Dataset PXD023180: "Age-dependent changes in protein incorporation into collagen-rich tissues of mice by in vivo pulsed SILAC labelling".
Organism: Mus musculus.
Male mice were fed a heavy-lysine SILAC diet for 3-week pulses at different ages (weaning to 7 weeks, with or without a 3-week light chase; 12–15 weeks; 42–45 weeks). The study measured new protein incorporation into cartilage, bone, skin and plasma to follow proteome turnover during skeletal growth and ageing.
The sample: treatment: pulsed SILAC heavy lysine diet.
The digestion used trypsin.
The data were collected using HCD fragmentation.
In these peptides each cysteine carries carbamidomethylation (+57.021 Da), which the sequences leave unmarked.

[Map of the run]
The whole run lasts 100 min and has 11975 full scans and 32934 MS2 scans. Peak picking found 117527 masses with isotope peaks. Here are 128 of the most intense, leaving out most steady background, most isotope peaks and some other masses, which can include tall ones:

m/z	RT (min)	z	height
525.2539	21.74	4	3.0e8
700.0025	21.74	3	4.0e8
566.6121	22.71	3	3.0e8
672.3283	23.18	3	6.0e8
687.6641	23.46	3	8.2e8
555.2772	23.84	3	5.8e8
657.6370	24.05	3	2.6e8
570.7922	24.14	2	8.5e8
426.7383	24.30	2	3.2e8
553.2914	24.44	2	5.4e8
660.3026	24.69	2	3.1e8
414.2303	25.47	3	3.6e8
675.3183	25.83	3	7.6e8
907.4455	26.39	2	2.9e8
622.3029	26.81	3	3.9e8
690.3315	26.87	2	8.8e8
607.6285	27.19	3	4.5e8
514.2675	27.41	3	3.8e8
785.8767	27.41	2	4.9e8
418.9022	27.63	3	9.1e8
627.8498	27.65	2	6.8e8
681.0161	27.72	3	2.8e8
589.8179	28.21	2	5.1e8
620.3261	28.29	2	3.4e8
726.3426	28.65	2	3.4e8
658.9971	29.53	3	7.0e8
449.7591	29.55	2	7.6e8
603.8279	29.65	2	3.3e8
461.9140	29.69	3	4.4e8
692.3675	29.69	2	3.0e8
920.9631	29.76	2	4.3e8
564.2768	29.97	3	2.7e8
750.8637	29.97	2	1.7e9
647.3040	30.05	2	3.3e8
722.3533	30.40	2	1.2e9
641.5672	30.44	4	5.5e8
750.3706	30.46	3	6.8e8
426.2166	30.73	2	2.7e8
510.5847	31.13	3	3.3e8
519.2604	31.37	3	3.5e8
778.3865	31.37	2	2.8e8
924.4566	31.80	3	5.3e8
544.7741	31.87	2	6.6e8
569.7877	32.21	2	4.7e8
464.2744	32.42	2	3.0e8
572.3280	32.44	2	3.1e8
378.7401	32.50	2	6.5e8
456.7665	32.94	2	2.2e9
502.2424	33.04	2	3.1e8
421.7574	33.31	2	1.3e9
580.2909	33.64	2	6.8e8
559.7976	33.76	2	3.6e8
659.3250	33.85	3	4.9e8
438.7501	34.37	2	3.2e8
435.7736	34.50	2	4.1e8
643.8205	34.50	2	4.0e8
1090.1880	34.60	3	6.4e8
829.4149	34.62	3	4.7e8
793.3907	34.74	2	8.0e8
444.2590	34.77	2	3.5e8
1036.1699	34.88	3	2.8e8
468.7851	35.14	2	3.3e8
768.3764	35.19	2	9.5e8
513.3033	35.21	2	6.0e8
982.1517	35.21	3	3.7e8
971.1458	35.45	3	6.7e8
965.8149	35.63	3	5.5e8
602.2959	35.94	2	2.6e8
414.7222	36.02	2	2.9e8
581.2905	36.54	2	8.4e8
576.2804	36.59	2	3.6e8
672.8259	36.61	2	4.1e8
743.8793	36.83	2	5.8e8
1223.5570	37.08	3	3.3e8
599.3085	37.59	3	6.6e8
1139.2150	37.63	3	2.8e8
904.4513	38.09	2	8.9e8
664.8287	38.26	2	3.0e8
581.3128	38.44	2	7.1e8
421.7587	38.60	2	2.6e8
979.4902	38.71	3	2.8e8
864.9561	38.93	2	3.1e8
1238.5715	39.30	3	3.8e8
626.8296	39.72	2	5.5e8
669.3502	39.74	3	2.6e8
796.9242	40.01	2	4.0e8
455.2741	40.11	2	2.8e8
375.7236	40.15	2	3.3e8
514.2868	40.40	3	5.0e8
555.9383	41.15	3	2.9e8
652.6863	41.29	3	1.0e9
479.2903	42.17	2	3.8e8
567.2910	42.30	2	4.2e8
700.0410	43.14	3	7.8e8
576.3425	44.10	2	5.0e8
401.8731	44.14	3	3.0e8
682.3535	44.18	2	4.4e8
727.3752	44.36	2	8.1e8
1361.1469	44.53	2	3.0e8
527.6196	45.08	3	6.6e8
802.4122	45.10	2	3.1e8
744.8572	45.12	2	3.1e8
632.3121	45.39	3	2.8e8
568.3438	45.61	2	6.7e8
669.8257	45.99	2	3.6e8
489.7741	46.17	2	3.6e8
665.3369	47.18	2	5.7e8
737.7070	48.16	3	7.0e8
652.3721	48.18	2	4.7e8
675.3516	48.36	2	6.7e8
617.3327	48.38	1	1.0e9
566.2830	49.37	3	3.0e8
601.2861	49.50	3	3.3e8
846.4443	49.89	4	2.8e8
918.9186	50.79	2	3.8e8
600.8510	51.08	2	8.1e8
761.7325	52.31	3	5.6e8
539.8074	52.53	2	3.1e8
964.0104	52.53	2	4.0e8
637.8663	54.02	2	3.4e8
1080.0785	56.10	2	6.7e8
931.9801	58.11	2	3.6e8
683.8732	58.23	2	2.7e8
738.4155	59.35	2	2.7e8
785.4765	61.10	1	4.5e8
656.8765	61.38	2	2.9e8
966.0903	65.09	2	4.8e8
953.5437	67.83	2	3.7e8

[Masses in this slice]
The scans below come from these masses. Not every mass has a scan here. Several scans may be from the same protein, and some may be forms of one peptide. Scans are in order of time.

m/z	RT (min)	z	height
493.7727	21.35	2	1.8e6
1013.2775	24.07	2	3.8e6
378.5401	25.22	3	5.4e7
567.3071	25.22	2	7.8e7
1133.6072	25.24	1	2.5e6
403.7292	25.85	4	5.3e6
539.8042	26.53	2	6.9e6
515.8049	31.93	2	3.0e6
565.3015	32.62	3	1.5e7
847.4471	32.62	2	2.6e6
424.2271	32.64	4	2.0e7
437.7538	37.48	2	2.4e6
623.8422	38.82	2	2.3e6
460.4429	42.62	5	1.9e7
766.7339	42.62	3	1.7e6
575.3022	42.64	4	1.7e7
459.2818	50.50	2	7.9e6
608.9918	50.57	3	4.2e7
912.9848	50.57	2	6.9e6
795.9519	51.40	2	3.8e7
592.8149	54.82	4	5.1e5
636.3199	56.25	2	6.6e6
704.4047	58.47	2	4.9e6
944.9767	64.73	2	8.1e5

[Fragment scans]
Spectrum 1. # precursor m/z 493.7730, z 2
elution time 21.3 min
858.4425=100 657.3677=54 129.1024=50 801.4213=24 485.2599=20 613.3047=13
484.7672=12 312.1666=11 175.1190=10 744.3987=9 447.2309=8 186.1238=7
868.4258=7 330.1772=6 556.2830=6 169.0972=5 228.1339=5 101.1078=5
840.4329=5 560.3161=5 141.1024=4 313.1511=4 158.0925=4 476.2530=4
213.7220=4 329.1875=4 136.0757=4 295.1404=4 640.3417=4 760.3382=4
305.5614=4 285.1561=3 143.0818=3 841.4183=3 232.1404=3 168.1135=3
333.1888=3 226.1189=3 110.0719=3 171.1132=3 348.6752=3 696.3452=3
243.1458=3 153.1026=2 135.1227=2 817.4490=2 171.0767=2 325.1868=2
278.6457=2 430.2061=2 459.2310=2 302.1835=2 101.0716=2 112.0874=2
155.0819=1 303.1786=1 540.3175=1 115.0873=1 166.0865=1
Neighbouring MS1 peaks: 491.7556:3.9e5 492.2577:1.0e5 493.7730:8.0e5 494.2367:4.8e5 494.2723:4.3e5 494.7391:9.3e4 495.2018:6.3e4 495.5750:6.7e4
Peak annotations:
ion	m/z
a1	101.11
Imm-R-NH3	112.09
y1-NH3	158.09
b2-H2O	168.11
b2-NH3	169.10
y1	175.12
b2	186.12
b3-NH3	226.12
int LN	228.13
y2	232.14
b3	243.15
a4	302.18
b4-H2O	312.17
b4-NH3	313.15
int PLN	325.19
y6^2+	329.19
b4	330.18
y3	333.19
y4-NH3	430.21
y4	447.23
precursor-H2O^2+	484.77
precursor-NH3^2+	485.26
b6	540.32
y5	560.32
y6-NH3	640.34
y6	657.37
y7	744.40
y8	801.42
y9-H2O	840.43
y9-NH3	841.42
y9	858.44
Ranking:
* KGGSPLNTGR: confident, 99%
Source protein: Collagen alpha-3(VI) chain (Col6a3, E9PWQ3)

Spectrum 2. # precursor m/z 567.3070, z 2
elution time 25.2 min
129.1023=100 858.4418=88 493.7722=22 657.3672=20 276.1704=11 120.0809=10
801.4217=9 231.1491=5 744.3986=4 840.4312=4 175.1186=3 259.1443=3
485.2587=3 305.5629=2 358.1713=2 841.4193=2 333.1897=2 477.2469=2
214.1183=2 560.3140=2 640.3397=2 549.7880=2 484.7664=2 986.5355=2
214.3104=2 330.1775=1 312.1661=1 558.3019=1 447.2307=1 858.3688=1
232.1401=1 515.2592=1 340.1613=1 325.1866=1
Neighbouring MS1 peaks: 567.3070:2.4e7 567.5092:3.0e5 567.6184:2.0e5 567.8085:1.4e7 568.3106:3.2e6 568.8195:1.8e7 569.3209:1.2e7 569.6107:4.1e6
Against scan 1, the neutral mass is about 147.07 Da heavier. Shared peaks include scan 1's y1, y2, y4, y5, y6, y7 and y9. Shifted by that mass: that scan's b2 to 333.19 (b3 here), b4 to 477.25 (b5 here).
Peak annotations:
ion	m/z
Imm-F	120.08
y1	175.12
y2	232.14
b2-NH3	259.14
b2	276.17
int PLN	325.19
int KGGS	330.18
b3	333.19
y4	447.23
b5	477.25
y10-H2O^2+	484.77
y10-NH3^2+	485.26
y10^2+	493.77
precursor-H2O^2+	558.30
y5	560.31
y6-NH3	640.34
y6	657.37
y7	744.40
b8	801.42
y9-H2O	840.43
y9-NH3	841.42
y9	858.44
y10	986.54
Ranking:
* FKGGSPLNTGR: confident, 99%
Source protein: Collagen alpha-3(VI) chain (Col6a3, E9PWQ3)

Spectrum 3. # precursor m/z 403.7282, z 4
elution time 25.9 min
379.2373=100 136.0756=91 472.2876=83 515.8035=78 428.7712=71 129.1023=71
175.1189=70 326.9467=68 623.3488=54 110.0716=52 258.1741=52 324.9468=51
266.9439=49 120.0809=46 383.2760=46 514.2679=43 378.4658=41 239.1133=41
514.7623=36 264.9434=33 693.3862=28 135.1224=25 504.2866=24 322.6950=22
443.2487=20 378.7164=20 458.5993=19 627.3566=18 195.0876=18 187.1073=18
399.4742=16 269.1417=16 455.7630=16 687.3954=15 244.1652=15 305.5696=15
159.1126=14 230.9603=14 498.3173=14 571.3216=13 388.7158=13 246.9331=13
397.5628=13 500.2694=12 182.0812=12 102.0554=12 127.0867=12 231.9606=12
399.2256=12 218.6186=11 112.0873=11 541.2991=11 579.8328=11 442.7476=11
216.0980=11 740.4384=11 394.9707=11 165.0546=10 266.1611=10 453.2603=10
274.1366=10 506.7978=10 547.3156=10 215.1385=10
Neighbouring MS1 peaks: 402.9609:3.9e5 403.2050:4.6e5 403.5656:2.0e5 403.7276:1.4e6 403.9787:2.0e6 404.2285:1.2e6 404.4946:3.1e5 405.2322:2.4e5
Peak annotations:
ion	m/z
Imm-E	102.06
Imm-H	110.07
Imm-R-NH3	112.09
int SV-CO	159.11
y1	175.12
int SV	187.11
int SQ	216.10
b4-H2O^2+	218.62
b2	239.11
y4^2+	258.17
int HK	266.16
y5^2+	322.70
y13^4+	378.47
y13^4+ isotope	378.72
y6^2+	379.24
precursor-H2O^4+	399.23
precursor-NH3^4+	399.47
y7^2+	428.77
y12^3+	458.60
y8^2+	472.29
y4-NH3	498.32
y13^3+	504.29
y9-H2O^2+	506.80
y9^2+	515.80
y10-NH3^2+	571.32
y10^2+	579.83
y11^2+	623.35
y5-NH3	627.36
y12^2+	687.40
y6-NH3	740.44
Ranking:
* THKSQSSVLEAIRR: confident, 99%
Source protein: Collagen alpha-3(VI) chain (Col6a3, E9PWQ3)

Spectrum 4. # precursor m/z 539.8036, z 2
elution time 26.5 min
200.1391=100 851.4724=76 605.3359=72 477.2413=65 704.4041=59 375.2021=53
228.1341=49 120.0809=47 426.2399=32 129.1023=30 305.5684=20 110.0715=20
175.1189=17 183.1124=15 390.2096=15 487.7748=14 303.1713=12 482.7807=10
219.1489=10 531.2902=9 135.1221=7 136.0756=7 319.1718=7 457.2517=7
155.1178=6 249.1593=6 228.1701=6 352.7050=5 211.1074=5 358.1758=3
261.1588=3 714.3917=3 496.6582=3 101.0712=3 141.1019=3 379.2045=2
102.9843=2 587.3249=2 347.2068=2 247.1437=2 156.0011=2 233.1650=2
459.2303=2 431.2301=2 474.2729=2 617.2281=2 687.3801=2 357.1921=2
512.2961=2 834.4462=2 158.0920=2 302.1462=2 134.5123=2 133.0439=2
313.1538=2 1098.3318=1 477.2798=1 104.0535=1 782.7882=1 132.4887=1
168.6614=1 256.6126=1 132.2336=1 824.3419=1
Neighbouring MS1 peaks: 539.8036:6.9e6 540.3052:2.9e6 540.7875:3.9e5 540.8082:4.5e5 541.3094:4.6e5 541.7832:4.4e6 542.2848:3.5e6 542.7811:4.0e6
Peak annotations:
ion	m/z
Imm-F	120.08
y1-NH3	158.09
y1	175.12
a2	200.14
b2-NH3	211.11
int FV-CO	219.15
b2	228.13
int VK	228.17
int LF-CO	233.17
int FV	247.14
int LF	261.16
y3-NH3	302.15
y6^2+	303.17
y3	319.17
a3	347.21
y7^2+	352.71
b3-H2O	357.19
b3-NH3	358.18
b3	375.20
y4	390.21
y8^2+	426.24
y5-H2O	459.23
b4	474.27
y5	477.24
y9^2+	482.78
precursor-NH3^2+	531.29
y6-H2O	587.32
y6	605.34
y7-NH3	687.38
y7	704.40
y8-NH3	834.45
y8	851.47
Ranking:
* NLFVKSAGSR: confident, 99%
Source protein: Collagen alpha-3(VI) chain (Col6a3, E9PWQ3)

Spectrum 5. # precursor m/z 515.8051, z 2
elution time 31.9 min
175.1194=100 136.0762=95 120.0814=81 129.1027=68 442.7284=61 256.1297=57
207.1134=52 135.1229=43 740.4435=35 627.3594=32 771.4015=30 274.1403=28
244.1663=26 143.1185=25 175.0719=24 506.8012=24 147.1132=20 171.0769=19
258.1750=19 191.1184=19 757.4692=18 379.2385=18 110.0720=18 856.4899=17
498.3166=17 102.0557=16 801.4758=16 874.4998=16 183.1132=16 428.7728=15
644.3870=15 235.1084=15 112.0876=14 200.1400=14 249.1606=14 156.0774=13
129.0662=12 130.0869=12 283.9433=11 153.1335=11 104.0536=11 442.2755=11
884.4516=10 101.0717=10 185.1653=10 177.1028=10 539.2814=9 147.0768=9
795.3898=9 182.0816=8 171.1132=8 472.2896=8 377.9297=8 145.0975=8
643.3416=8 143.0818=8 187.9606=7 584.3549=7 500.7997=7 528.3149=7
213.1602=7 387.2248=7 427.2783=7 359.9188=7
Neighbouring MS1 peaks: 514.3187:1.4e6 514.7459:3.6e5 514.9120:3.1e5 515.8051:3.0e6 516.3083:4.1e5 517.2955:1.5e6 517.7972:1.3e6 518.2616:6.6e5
Compared with scan 3, the neutral mass is about 581.29 Da lighter. Recurring here: that scan's y1, y4^2+, y6^2+, y7^2+ and y8^2+.
Peak annotations:
ion	m/z
Imm-E	102.06
Imm-R-NH3	112.09
a2	147.08
b2	175.07
y1	175.12
b3-H2O	256.13
y4^2+	258.18
b3	274.14
y6^2+	379.24
b4	387.22
y3-NH3	427.28
y7^2+	428.77
y8^2+	472.29
y4-NH3	498.32
precursor-H2O^2+	506.80
y5-NH3	627.36
y5	644.39
y6-NH3	740.44
y6	757.47
b8	856.49
Ranking:
* SSVLEAIRR: confident, 99%
Source protein: Collagen alpha-3(VI) chain (Col6a3, E9PWQ3)

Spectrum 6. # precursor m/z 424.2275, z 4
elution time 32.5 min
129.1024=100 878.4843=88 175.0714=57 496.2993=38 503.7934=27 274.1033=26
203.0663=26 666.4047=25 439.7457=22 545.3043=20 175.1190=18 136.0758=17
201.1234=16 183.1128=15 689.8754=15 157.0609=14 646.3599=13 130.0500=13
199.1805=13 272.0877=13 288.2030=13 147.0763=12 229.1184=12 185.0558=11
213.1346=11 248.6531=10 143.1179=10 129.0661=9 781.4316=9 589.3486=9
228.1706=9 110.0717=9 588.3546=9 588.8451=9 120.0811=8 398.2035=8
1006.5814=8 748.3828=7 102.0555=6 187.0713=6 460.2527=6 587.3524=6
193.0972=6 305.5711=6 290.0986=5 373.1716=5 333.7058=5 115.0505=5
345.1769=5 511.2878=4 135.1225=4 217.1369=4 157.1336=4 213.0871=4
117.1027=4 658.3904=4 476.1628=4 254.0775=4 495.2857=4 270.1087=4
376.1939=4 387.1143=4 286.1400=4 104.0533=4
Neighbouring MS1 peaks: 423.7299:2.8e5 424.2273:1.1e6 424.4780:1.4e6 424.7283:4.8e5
Peak annotations:
ion	m/z
Imm-H	110.07
int SS-CO	147.08
int SS-H2O	157.06
int SS	175.07
y1	175.12
int DS-H2O	185.06
int DA	187.07
a2	201.12
int DS	203.07
int PD	213.09
y3^2+	213.13
int VK	228.17
b2	229.12
y4^2+	248.65
int PDG	270.11
int DSS-H2O	272.09
int SDA	274.10
int DAV	286.14
y2	288.20
int DSS	290.10
y6^2+	333.71
int SDAV	373.17
int KPDG	398.20
y8^2+	439.75
y13^3+	460.25
y4	496.30
y9^2+	503.79
y11^2+	588.85
y11^2+ isotope	589.35
y12^2+	646.36
y6	666.40
y13^2+	689.88
y7	781.43
y8	878.48
y9	1006.58
Ranking:
* IDSSDAVKPDGIAHIR: confident, 99%
Source protein: Collagen alpha-3(VI) chain (Col6a3, E9PWQ3)

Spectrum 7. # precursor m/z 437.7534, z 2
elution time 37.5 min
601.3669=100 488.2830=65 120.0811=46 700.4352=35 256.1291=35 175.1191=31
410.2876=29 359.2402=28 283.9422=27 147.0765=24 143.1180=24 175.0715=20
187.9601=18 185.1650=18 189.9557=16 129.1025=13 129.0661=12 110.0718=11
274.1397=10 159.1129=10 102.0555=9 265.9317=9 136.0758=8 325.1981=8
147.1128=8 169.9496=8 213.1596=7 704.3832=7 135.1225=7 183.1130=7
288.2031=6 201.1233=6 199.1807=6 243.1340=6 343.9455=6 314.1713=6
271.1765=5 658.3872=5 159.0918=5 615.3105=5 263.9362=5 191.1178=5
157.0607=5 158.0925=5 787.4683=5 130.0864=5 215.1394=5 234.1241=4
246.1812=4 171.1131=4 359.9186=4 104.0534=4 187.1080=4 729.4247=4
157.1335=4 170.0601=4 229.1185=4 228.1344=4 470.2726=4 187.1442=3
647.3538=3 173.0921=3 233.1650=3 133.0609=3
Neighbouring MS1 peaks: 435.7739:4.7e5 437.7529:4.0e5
Relative to scan 5, the neutral mass is about 156.10 Da lighter. Recurring here: that scan's b2, b3 and y1. Moved by the same mass: scan 5's y5 to 488.28 (y4 here), y6 to 601.37 (y5 here).
Peak annotations:
ion	m/z
Imm-E	102.06
a2	147.08
b2-H2O	157.06
y1-NH3	158.09
int SV-CO	159.11
b2	175.07
y1	175.12
int VL-CO	185.17
int SV	187.11
int VL	213.16
int LE-CO	215.14
int LE	243.13
b3-H2O	256.13
y2-NH3	271.18
b3	274.14
y2	288.20
int LEA	314.17
y3	359.24
y4-H2O	470.27
y4	488.28
y5	601.37
y6	700.44
y7	787.47
Ranking:
* SSVLEAIR: confident, 99%
Source protein: Collagen alpha-3(VI) chain (Col6a3, E9PWQ3)

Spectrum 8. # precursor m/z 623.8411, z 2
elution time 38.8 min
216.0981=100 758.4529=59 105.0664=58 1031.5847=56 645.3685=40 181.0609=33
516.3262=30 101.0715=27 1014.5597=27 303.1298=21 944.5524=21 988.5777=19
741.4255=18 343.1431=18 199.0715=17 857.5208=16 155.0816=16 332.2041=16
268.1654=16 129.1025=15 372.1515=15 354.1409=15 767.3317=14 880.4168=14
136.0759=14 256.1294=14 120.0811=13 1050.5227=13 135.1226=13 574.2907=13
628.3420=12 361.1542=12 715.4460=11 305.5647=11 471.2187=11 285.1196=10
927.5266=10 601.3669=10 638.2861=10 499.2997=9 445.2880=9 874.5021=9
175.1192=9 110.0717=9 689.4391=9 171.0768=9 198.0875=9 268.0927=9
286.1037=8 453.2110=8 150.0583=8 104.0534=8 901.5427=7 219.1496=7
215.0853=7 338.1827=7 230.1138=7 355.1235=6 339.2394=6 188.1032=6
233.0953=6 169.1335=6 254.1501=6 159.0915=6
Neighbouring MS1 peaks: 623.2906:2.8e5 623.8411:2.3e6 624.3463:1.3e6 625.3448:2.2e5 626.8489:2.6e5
Peak annotations:
ion	m/z
Imm-Q	101.07
y1	175.12
a2	188.10
b2-H2O	198.09
b2-NH3	199.07
b2	216.10
b3-H2O	285.12
b3-NH3	286.10
b3	303.13
y2	332.20
b4-H2O	372.15
y3	445.29
b5-H2O	471.22
y4-NH3	499.30
y4	516.33
y5-NH3	628.34
y5	645.37
y6-NH3	741.43
y6	758.45
y7	857.52
y8-NH3	927.53
y8	944.55
y9-NH3	1014.56
y9	1031.58
Ranking:
* SQSSVLEAIR[Deamidated]R: likely, 80%
* SQSSVLEAIRR[Deamidated]: unlikely, 10%
The site of the modification is ambiguous.
Source protein: Collagen alpha-3(VI) chain (Col6a3, E9PWQ3)

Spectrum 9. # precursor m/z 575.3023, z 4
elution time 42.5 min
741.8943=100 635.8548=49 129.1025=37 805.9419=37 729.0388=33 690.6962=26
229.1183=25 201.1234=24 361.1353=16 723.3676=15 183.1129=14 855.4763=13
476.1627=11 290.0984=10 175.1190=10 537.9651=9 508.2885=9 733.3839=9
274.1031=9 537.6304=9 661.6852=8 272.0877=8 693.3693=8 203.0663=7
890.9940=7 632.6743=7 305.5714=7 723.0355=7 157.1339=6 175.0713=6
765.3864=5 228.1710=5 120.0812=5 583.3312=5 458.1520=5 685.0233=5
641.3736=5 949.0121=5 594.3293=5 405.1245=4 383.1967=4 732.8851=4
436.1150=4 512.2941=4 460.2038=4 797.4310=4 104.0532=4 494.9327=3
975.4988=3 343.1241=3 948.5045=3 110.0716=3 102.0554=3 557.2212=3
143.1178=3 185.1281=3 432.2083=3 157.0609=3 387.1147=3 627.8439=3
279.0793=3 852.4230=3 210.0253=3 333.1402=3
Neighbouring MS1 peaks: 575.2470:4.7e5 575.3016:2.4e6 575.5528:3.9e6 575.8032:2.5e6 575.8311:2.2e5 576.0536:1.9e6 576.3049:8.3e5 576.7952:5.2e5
Against scan 6, this peptide measures about 604.30 Da heavier. The peaks in common include scan 6's b2 and y1. Shifted by that mass, divided by the ion's charge: scan 6's y6^2+ to 635.85 (y11^2+ here), y8^2+ to 741.89 (y13^2+ here), y9^2+ to 805.94 (y14^2+ here), y11^2+ to 890.99 (y16^2+ here), y12^2+ to 948.50 (y17^2+ here).
Peak annotations:
ion	m/z
Imm-H	110.07
Imm-F	120.08
int SS-H2O	157.06
int IA-CO	157.13
int SS	175.07
y1	175.12
int IA	185.13
a2	201.12
int DS	203.07
int VK	228.17
b2	229.12
int DSS-H2O	272.09
int SDA	274.10
int DSS	290.10
int SSDA	361.14
int DSSD	405.12
y13^3+	494.93
y4	508.29
y14^3+	537.63
y14^3+ isotope	537.97
y16^3+	594.33
y17^3+	632.67
y11^2+	635.85
y18^3+	661.69
y19^3+	690.70
y12^2+	693.37
y20^3+	729.04
y13-H2O^2+	732.89
y13-NH3^2+	733.38
y13^2+	741.89
y14-NH3^2+	797.43
y14^2+	805.94
y15^2+	855.48
y16^2+	890.99
y17^2+	948.50
y17^2+ isotope	949.01
Ranking:
* IDSSDAVKPDGIAHIRDFVSR: confident, 99%
Source protein: Collagen alpha-3(VI) chain (Col6a3, E9PWQ3)

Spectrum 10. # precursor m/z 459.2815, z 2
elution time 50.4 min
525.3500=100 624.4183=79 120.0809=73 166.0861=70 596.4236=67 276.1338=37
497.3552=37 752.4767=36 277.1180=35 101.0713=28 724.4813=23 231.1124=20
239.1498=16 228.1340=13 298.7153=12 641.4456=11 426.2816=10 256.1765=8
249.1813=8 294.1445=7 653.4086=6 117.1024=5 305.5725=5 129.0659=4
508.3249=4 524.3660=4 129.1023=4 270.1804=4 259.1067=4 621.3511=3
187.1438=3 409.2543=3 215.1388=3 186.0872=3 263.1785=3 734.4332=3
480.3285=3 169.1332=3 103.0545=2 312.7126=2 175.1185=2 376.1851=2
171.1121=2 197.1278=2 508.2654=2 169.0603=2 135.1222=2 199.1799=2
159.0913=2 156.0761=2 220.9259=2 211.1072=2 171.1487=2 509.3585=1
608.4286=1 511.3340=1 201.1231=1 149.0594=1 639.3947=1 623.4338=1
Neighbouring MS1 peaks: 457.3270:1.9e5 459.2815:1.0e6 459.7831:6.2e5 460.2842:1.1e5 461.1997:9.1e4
Peak annotations:
ion	m/z
Imm-Q	101.07
Imm-F	120.08
y1	166.09
int IG	171.11
int VQ	228.13
b2-NH3	239.15
b2	256.18
b5^2+	263.18
int IGV	270.18
y2-H2O	276.13
y2-NH3	277.12
y2	294.14
b6^2+	312.71
y3-NH3	376.19
b4-NH3	409.25
b4	426.28
a5	497.36
b5-NH3	508.32
b5	525.35
a6	596.42
b6	624.42
a7	724.48
b7	752.48
Ranking:
* VRIGVVQF: confident, 98%
Source protein: Collagen alpha-3(VI) chain (Col6a3, E9PWQ3)

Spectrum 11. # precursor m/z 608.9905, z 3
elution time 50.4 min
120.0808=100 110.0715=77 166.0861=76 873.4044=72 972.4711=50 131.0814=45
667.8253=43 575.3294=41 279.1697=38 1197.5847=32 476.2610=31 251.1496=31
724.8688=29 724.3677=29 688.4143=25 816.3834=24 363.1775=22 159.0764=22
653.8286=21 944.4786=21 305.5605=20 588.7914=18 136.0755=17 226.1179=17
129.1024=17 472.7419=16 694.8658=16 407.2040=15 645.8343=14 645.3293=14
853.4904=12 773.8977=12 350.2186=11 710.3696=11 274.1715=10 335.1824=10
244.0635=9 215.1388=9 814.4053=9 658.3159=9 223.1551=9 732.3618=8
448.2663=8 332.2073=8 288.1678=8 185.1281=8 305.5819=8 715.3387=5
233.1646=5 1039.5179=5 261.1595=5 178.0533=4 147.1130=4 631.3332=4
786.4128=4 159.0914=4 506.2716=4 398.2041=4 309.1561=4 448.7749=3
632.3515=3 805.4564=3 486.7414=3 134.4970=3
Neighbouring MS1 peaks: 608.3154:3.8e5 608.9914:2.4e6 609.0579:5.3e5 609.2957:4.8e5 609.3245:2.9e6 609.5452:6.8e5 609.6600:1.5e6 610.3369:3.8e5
Peak annotations:
ion	m/z
Imm-H	110.07
Imm-F	120.08
a2	131.08
b2	159.08
y1	166.09
int HL-CO	223.16
int PQ	226.12
int HL	251.15
y2-H2O	261.16
y2	279.17
int HLV	350.22
int PQH	363.18
int PQHL	476.26
b10^2+	486.74
int PQHLV	575.33
b13^2+	667.83
int PQHLVL	688.41
b14^2+	724.37
b14^2+ isotope	724.87
b15^2+	773.90
b8	816.38
y7	853.49
b9	873.40
a10	944.48
b10	972.47
b12	1197.58
Ranking:
* SAGSRIEDGVPQHLVLF: confident, 99%
Source protein: Collagen alpha-3(VI) chain (Col6a3, E9PWQ3)

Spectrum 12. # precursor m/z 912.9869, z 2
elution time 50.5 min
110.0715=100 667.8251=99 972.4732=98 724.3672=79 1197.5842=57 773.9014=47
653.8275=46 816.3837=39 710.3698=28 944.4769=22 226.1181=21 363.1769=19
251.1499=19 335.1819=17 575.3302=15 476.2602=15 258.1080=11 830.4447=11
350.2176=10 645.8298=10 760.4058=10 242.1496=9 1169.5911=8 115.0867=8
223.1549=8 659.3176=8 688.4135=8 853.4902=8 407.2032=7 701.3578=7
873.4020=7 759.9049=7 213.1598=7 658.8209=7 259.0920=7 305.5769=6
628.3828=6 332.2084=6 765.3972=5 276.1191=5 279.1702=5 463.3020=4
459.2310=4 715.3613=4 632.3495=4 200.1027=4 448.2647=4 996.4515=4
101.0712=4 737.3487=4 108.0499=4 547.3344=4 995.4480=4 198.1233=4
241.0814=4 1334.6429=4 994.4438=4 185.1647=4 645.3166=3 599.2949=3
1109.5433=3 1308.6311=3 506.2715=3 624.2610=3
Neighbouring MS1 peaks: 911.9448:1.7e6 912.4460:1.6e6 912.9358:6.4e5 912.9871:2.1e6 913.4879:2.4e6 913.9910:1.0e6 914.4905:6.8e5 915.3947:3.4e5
Same neutral mass as scan 11, at another charge and at about the same time. The peaks in common include scan 11's b9, b10, b12, b13^2+, b14^2+, b15^2+, y2 and y7.
Peak annotations:
ion	m/z
Imm-Q	101.07
Imm-H	110.07
int LV-CO	185.16
int PQ-CO	198.12
int LV	213.16
int HL-CO	223.15
int PQ	226.12
int HL	251.15
y2	279.17
int HLV	350.22
int PQH	363.18
b5	459.23
int HLVL	463.30
int PQHL	476.26
int PQHLV	575.33
b12^2+	599.29
y5	628.38
b13-H2O^2+	658.82
b13-NH3^2+	659.32
b13^2+	667.83
int PQHLVL	688.41
b7	701.36
b14-H2O^2+	715.36
b14^2+	724.37
b15^2+	773.90
b8	816.38
b16^2+	830.44
y7	853.49
b9	873.40
a10	944.48
b10	972.47
a12	1169.59
b12	1197.58
b13	1334.64
Ranking:
* SAGSRIEDGVPQHLVLF: confident, 99%
Source protein: Collagen alpha-3(VI) chain (Col6a3, E9PWQ3)

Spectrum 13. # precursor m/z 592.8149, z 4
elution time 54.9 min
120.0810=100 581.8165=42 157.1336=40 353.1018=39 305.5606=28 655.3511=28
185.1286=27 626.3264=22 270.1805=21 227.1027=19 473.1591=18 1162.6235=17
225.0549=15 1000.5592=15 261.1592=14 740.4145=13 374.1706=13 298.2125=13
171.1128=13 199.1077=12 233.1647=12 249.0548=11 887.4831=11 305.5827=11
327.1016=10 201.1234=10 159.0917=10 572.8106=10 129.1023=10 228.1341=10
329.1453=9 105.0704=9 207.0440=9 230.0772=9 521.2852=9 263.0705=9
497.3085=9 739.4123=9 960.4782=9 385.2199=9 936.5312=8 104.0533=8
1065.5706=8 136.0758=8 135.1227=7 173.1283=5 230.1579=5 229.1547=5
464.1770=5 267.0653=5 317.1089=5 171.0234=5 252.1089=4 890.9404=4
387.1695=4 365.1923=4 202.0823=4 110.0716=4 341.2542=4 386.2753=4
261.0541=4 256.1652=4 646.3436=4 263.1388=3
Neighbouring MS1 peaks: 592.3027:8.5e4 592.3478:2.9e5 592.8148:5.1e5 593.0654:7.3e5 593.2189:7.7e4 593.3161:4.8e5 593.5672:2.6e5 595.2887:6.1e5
Peak annotations:
ion	m/z
Imm-H	110.07
Imm-F	120.08
y1-H2O	129.10
Imm-Y	136.08
b2	171.11
int GVV	256.17
b3	270.18
int SND	317.11
int NDV	329.15
int FPE	374.17
y3	385.22
int FSND	464.18
b5	497.31
y9-H2O^2+	572.81
y9^2+	581.82
y10-H2O^2+	646.34
y10^2+	655.35
y7	936.53
b9	960.48
y8	1065.57
y9	1162.62
Ranking:
* IGVVQFSNDVFPEFYLKTHK: probable, 90%
Source protein: Collagen alpha-3(VI) chain (Col6a3, E9PWQ3)

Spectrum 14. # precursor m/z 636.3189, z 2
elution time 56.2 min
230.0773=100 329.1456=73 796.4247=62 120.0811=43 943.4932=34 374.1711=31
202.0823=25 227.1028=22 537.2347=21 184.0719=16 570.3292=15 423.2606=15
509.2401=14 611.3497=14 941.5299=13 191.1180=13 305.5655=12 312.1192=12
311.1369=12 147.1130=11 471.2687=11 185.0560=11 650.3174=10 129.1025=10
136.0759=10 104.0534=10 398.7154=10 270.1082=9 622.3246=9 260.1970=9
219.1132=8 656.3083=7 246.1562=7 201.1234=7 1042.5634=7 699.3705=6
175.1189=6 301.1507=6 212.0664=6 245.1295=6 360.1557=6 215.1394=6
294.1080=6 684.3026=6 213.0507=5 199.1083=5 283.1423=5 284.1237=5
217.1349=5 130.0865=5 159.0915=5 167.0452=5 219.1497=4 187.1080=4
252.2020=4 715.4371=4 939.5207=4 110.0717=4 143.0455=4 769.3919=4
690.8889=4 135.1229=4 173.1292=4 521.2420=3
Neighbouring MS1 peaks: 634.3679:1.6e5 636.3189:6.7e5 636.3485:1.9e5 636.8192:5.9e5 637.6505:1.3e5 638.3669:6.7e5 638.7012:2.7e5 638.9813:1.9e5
Peak annotations:
ion	m/z
Imm-F	120.08
y1-H2O	129.10
y1-NH3	130.09
Imm-Y	136.08
y1	147.11
int PE-CO	199.11
a2	202.08
b2-H2O	212.07
b2-NH3	213.05
int FP-CO	217.13
int PE	227.10
b2	230.08
int FP	245.13
y2	260.20
a3	301.15
b3-H2O	311.14
b3-NH3	312.12
b3	329.15
int FPE	374.17
y6^2+	398.72
y3	423.26
int FPEF	521.24
int PEFY	537.23
y4	570.33
int PEFYL	650.32
b6-H2O	684.30
y5	699.37
y6	796.42
y7	943.49
y8	1042.56
Ranking:
* NDVFPEFYLK: confident, 99%
Source protein: Collagen alpha-3(VI) chain (Col6a3, E9PWQ3)

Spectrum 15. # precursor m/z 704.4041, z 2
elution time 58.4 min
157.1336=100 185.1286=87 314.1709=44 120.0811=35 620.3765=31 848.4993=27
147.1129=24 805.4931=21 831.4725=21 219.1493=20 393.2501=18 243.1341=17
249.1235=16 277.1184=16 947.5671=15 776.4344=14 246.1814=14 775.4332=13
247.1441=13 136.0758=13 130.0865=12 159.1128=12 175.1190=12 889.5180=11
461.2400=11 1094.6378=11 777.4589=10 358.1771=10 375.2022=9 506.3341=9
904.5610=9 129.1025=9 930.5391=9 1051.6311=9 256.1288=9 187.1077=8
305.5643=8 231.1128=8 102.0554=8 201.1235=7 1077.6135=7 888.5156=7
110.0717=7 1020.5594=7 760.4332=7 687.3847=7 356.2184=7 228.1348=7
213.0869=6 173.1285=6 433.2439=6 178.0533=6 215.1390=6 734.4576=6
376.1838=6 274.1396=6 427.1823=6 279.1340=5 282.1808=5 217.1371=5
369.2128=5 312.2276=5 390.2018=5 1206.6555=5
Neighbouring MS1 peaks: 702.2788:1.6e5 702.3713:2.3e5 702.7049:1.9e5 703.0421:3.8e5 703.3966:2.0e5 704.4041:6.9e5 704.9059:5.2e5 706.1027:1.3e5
Peak annotations:
ion	m/z
Imm-E	102.06
Imm-F	120.08
y1-H2O	129.10
y1-NH3	130.09
y1	147.11
a2	157.13
b2	185.13
int LE-CO	215.14
int FV-CO	219.15
int NL	228.13
int LE	243.13
y2	246.18
int FV	247.14
int EF-CO	249.12
int EF	277.12
b3	314.17
int EFV-H2O	358.18
int NLF	375.20
int EFV	376.18
int LEF	390.20
y3	393.25
a4	433.24
b4	461.24
y4	506.33
y5	620.38
y6-NH3	760.43
y6	777.46
y7-NH3	831.47
y7	848.50
y8-NH3	930.54
y8	947.57
y9-NH3	1077.61
y9	1094.64
y10-NH3	1206.66
Ranking:
* ALEFVAR[Deamidated]NLFVK: probable, 90%
Source protein: Collagen alpha-3(VI) chain (Col6a3, E9PWQ3)

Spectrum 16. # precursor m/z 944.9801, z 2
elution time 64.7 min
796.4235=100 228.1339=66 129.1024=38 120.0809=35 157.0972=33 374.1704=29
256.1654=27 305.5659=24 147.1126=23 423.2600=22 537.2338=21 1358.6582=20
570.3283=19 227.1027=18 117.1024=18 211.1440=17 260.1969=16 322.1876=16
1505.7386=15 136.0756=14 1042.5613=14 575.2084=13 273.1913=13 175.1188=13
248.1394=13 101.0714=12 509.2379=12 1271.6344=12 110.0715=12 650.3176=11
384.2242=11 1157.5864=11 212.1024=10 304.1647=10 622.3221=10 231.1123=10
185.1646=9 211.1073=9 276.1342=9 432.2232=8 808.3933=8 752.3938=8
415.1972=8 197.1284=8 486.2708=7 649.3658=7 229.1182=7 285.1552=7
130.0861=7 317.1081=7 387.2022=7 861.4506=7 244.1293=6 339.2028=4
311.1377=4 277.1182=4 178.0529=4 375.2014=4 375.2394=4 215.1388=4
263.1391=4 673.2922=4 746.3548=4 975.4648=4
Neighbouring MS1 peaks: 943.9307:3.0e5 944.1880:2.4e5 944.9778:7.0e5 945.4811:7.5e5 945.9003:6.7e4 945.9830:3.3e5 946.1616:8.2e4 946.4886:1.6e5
Against scan 14, the neutral mass is about 617.32 Da heavier. Shared peaks include scan 14's y1, y2, y3, y4, y6 and y8.
Peak annotations:
ion	m/z
Imm-Q	101.07
Imm-F	120.08
a2	129.10
y1-NH3	130.09
Imm-Y	136.08
y1	147.11
b2	157.10
int PE	227.10
int VQ	228.13
int QF-CO	248.14
b3	256.17
y2	260.20
int QF	276.13
int EF	277.12
int FY	311.14
int SND	317.11
int FPE	374.17
int VQF	375.20
b4	384.22
y3	423.26
int PEFY	537.23
y4	570.33
int PEFYL	650.32
y6	796.42
y13-H2O^2+	808.39
y8	1042.56
y9	1157.59
y10	1271.63
y11	1358.66
y12	1505.74
Ranking:
* GVVQFSNDVFPEFYLK: confident, 99%
Source protein: Collagen alpha-3(VI) chain (Col6a3, E9PWQ3)

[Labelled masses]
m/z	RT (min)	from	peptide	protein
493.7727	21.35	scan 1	KGGSPLNTGR	Col6a3
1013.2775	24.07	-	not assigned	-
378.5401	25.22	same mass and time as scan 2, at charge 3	FKGGSPLNTGR	Col6a3
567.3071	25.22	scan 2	FKGGSPLNTGR	Col6a3
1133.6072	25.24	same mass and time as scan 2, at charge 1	FKGGSPLNTGR	Col6a3
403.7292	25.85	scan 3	THKSQSSVLEAIRR	Col6a3
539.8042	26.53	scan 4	NLFVKSAGSR	Col6a3
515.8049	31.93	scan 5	SSVLEAIRR	Col6a3
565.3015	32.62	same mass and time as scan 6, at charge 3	IDSSDAVKPDGIAHIR	Col6a3
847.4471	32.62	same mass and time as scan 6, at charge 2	IDSSDAVKPDGIAHIR	Col6a3
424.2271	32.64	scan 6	IDSSDAVKPDGIAHIR	Col6a3
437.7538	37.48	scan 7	SSVLEAIR	Col6a3
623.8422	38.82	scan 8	SQSSVLEAIR[Deamidated]R (site uncertain)	Col6a3
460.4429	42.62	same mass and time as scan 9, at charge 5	IDSSDAVKPDGIAHIRDFVSR	Col6a3
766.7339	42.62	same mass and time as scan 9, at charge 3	IDSSDAVKPDGIAHIRDFVSR	Col6a3
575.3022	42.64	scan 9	IDSSDAVKPDGIAHIRDFVSR	Col6a3
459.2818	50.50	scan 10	VRIGVVQF	Col6a3
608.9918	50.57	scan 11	SAGSRIEDGVPQHLVLF	Col6a3
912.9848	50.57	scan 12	SAGSRIEDGVPQHLVLF	Col6a3
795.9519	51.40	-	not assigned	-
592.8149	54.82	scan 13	IGVVQFSNDVFPEFYLKTHK	Col6a3
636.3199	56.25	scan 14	NDVFPEFYLK	Col6a3
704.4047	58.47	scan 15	ALEFVAR[Deamidated]NLFVK	Col6a3
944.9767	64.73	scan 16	GVVQFSNDVFPEFYLK	Col6a3

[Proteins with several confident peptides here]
- Scans 1, 2, 3, 4, 5, 6, 7, 8, 9, 10, 11, 12, 13, 14, 15 and 16: 15 peptides of Collagen alpha-3(VI) chain (Col6a3, E9PWQ3). These scans cover residues 1438-1458, 1470-1502 and 1505-1544 of its 3284 residues.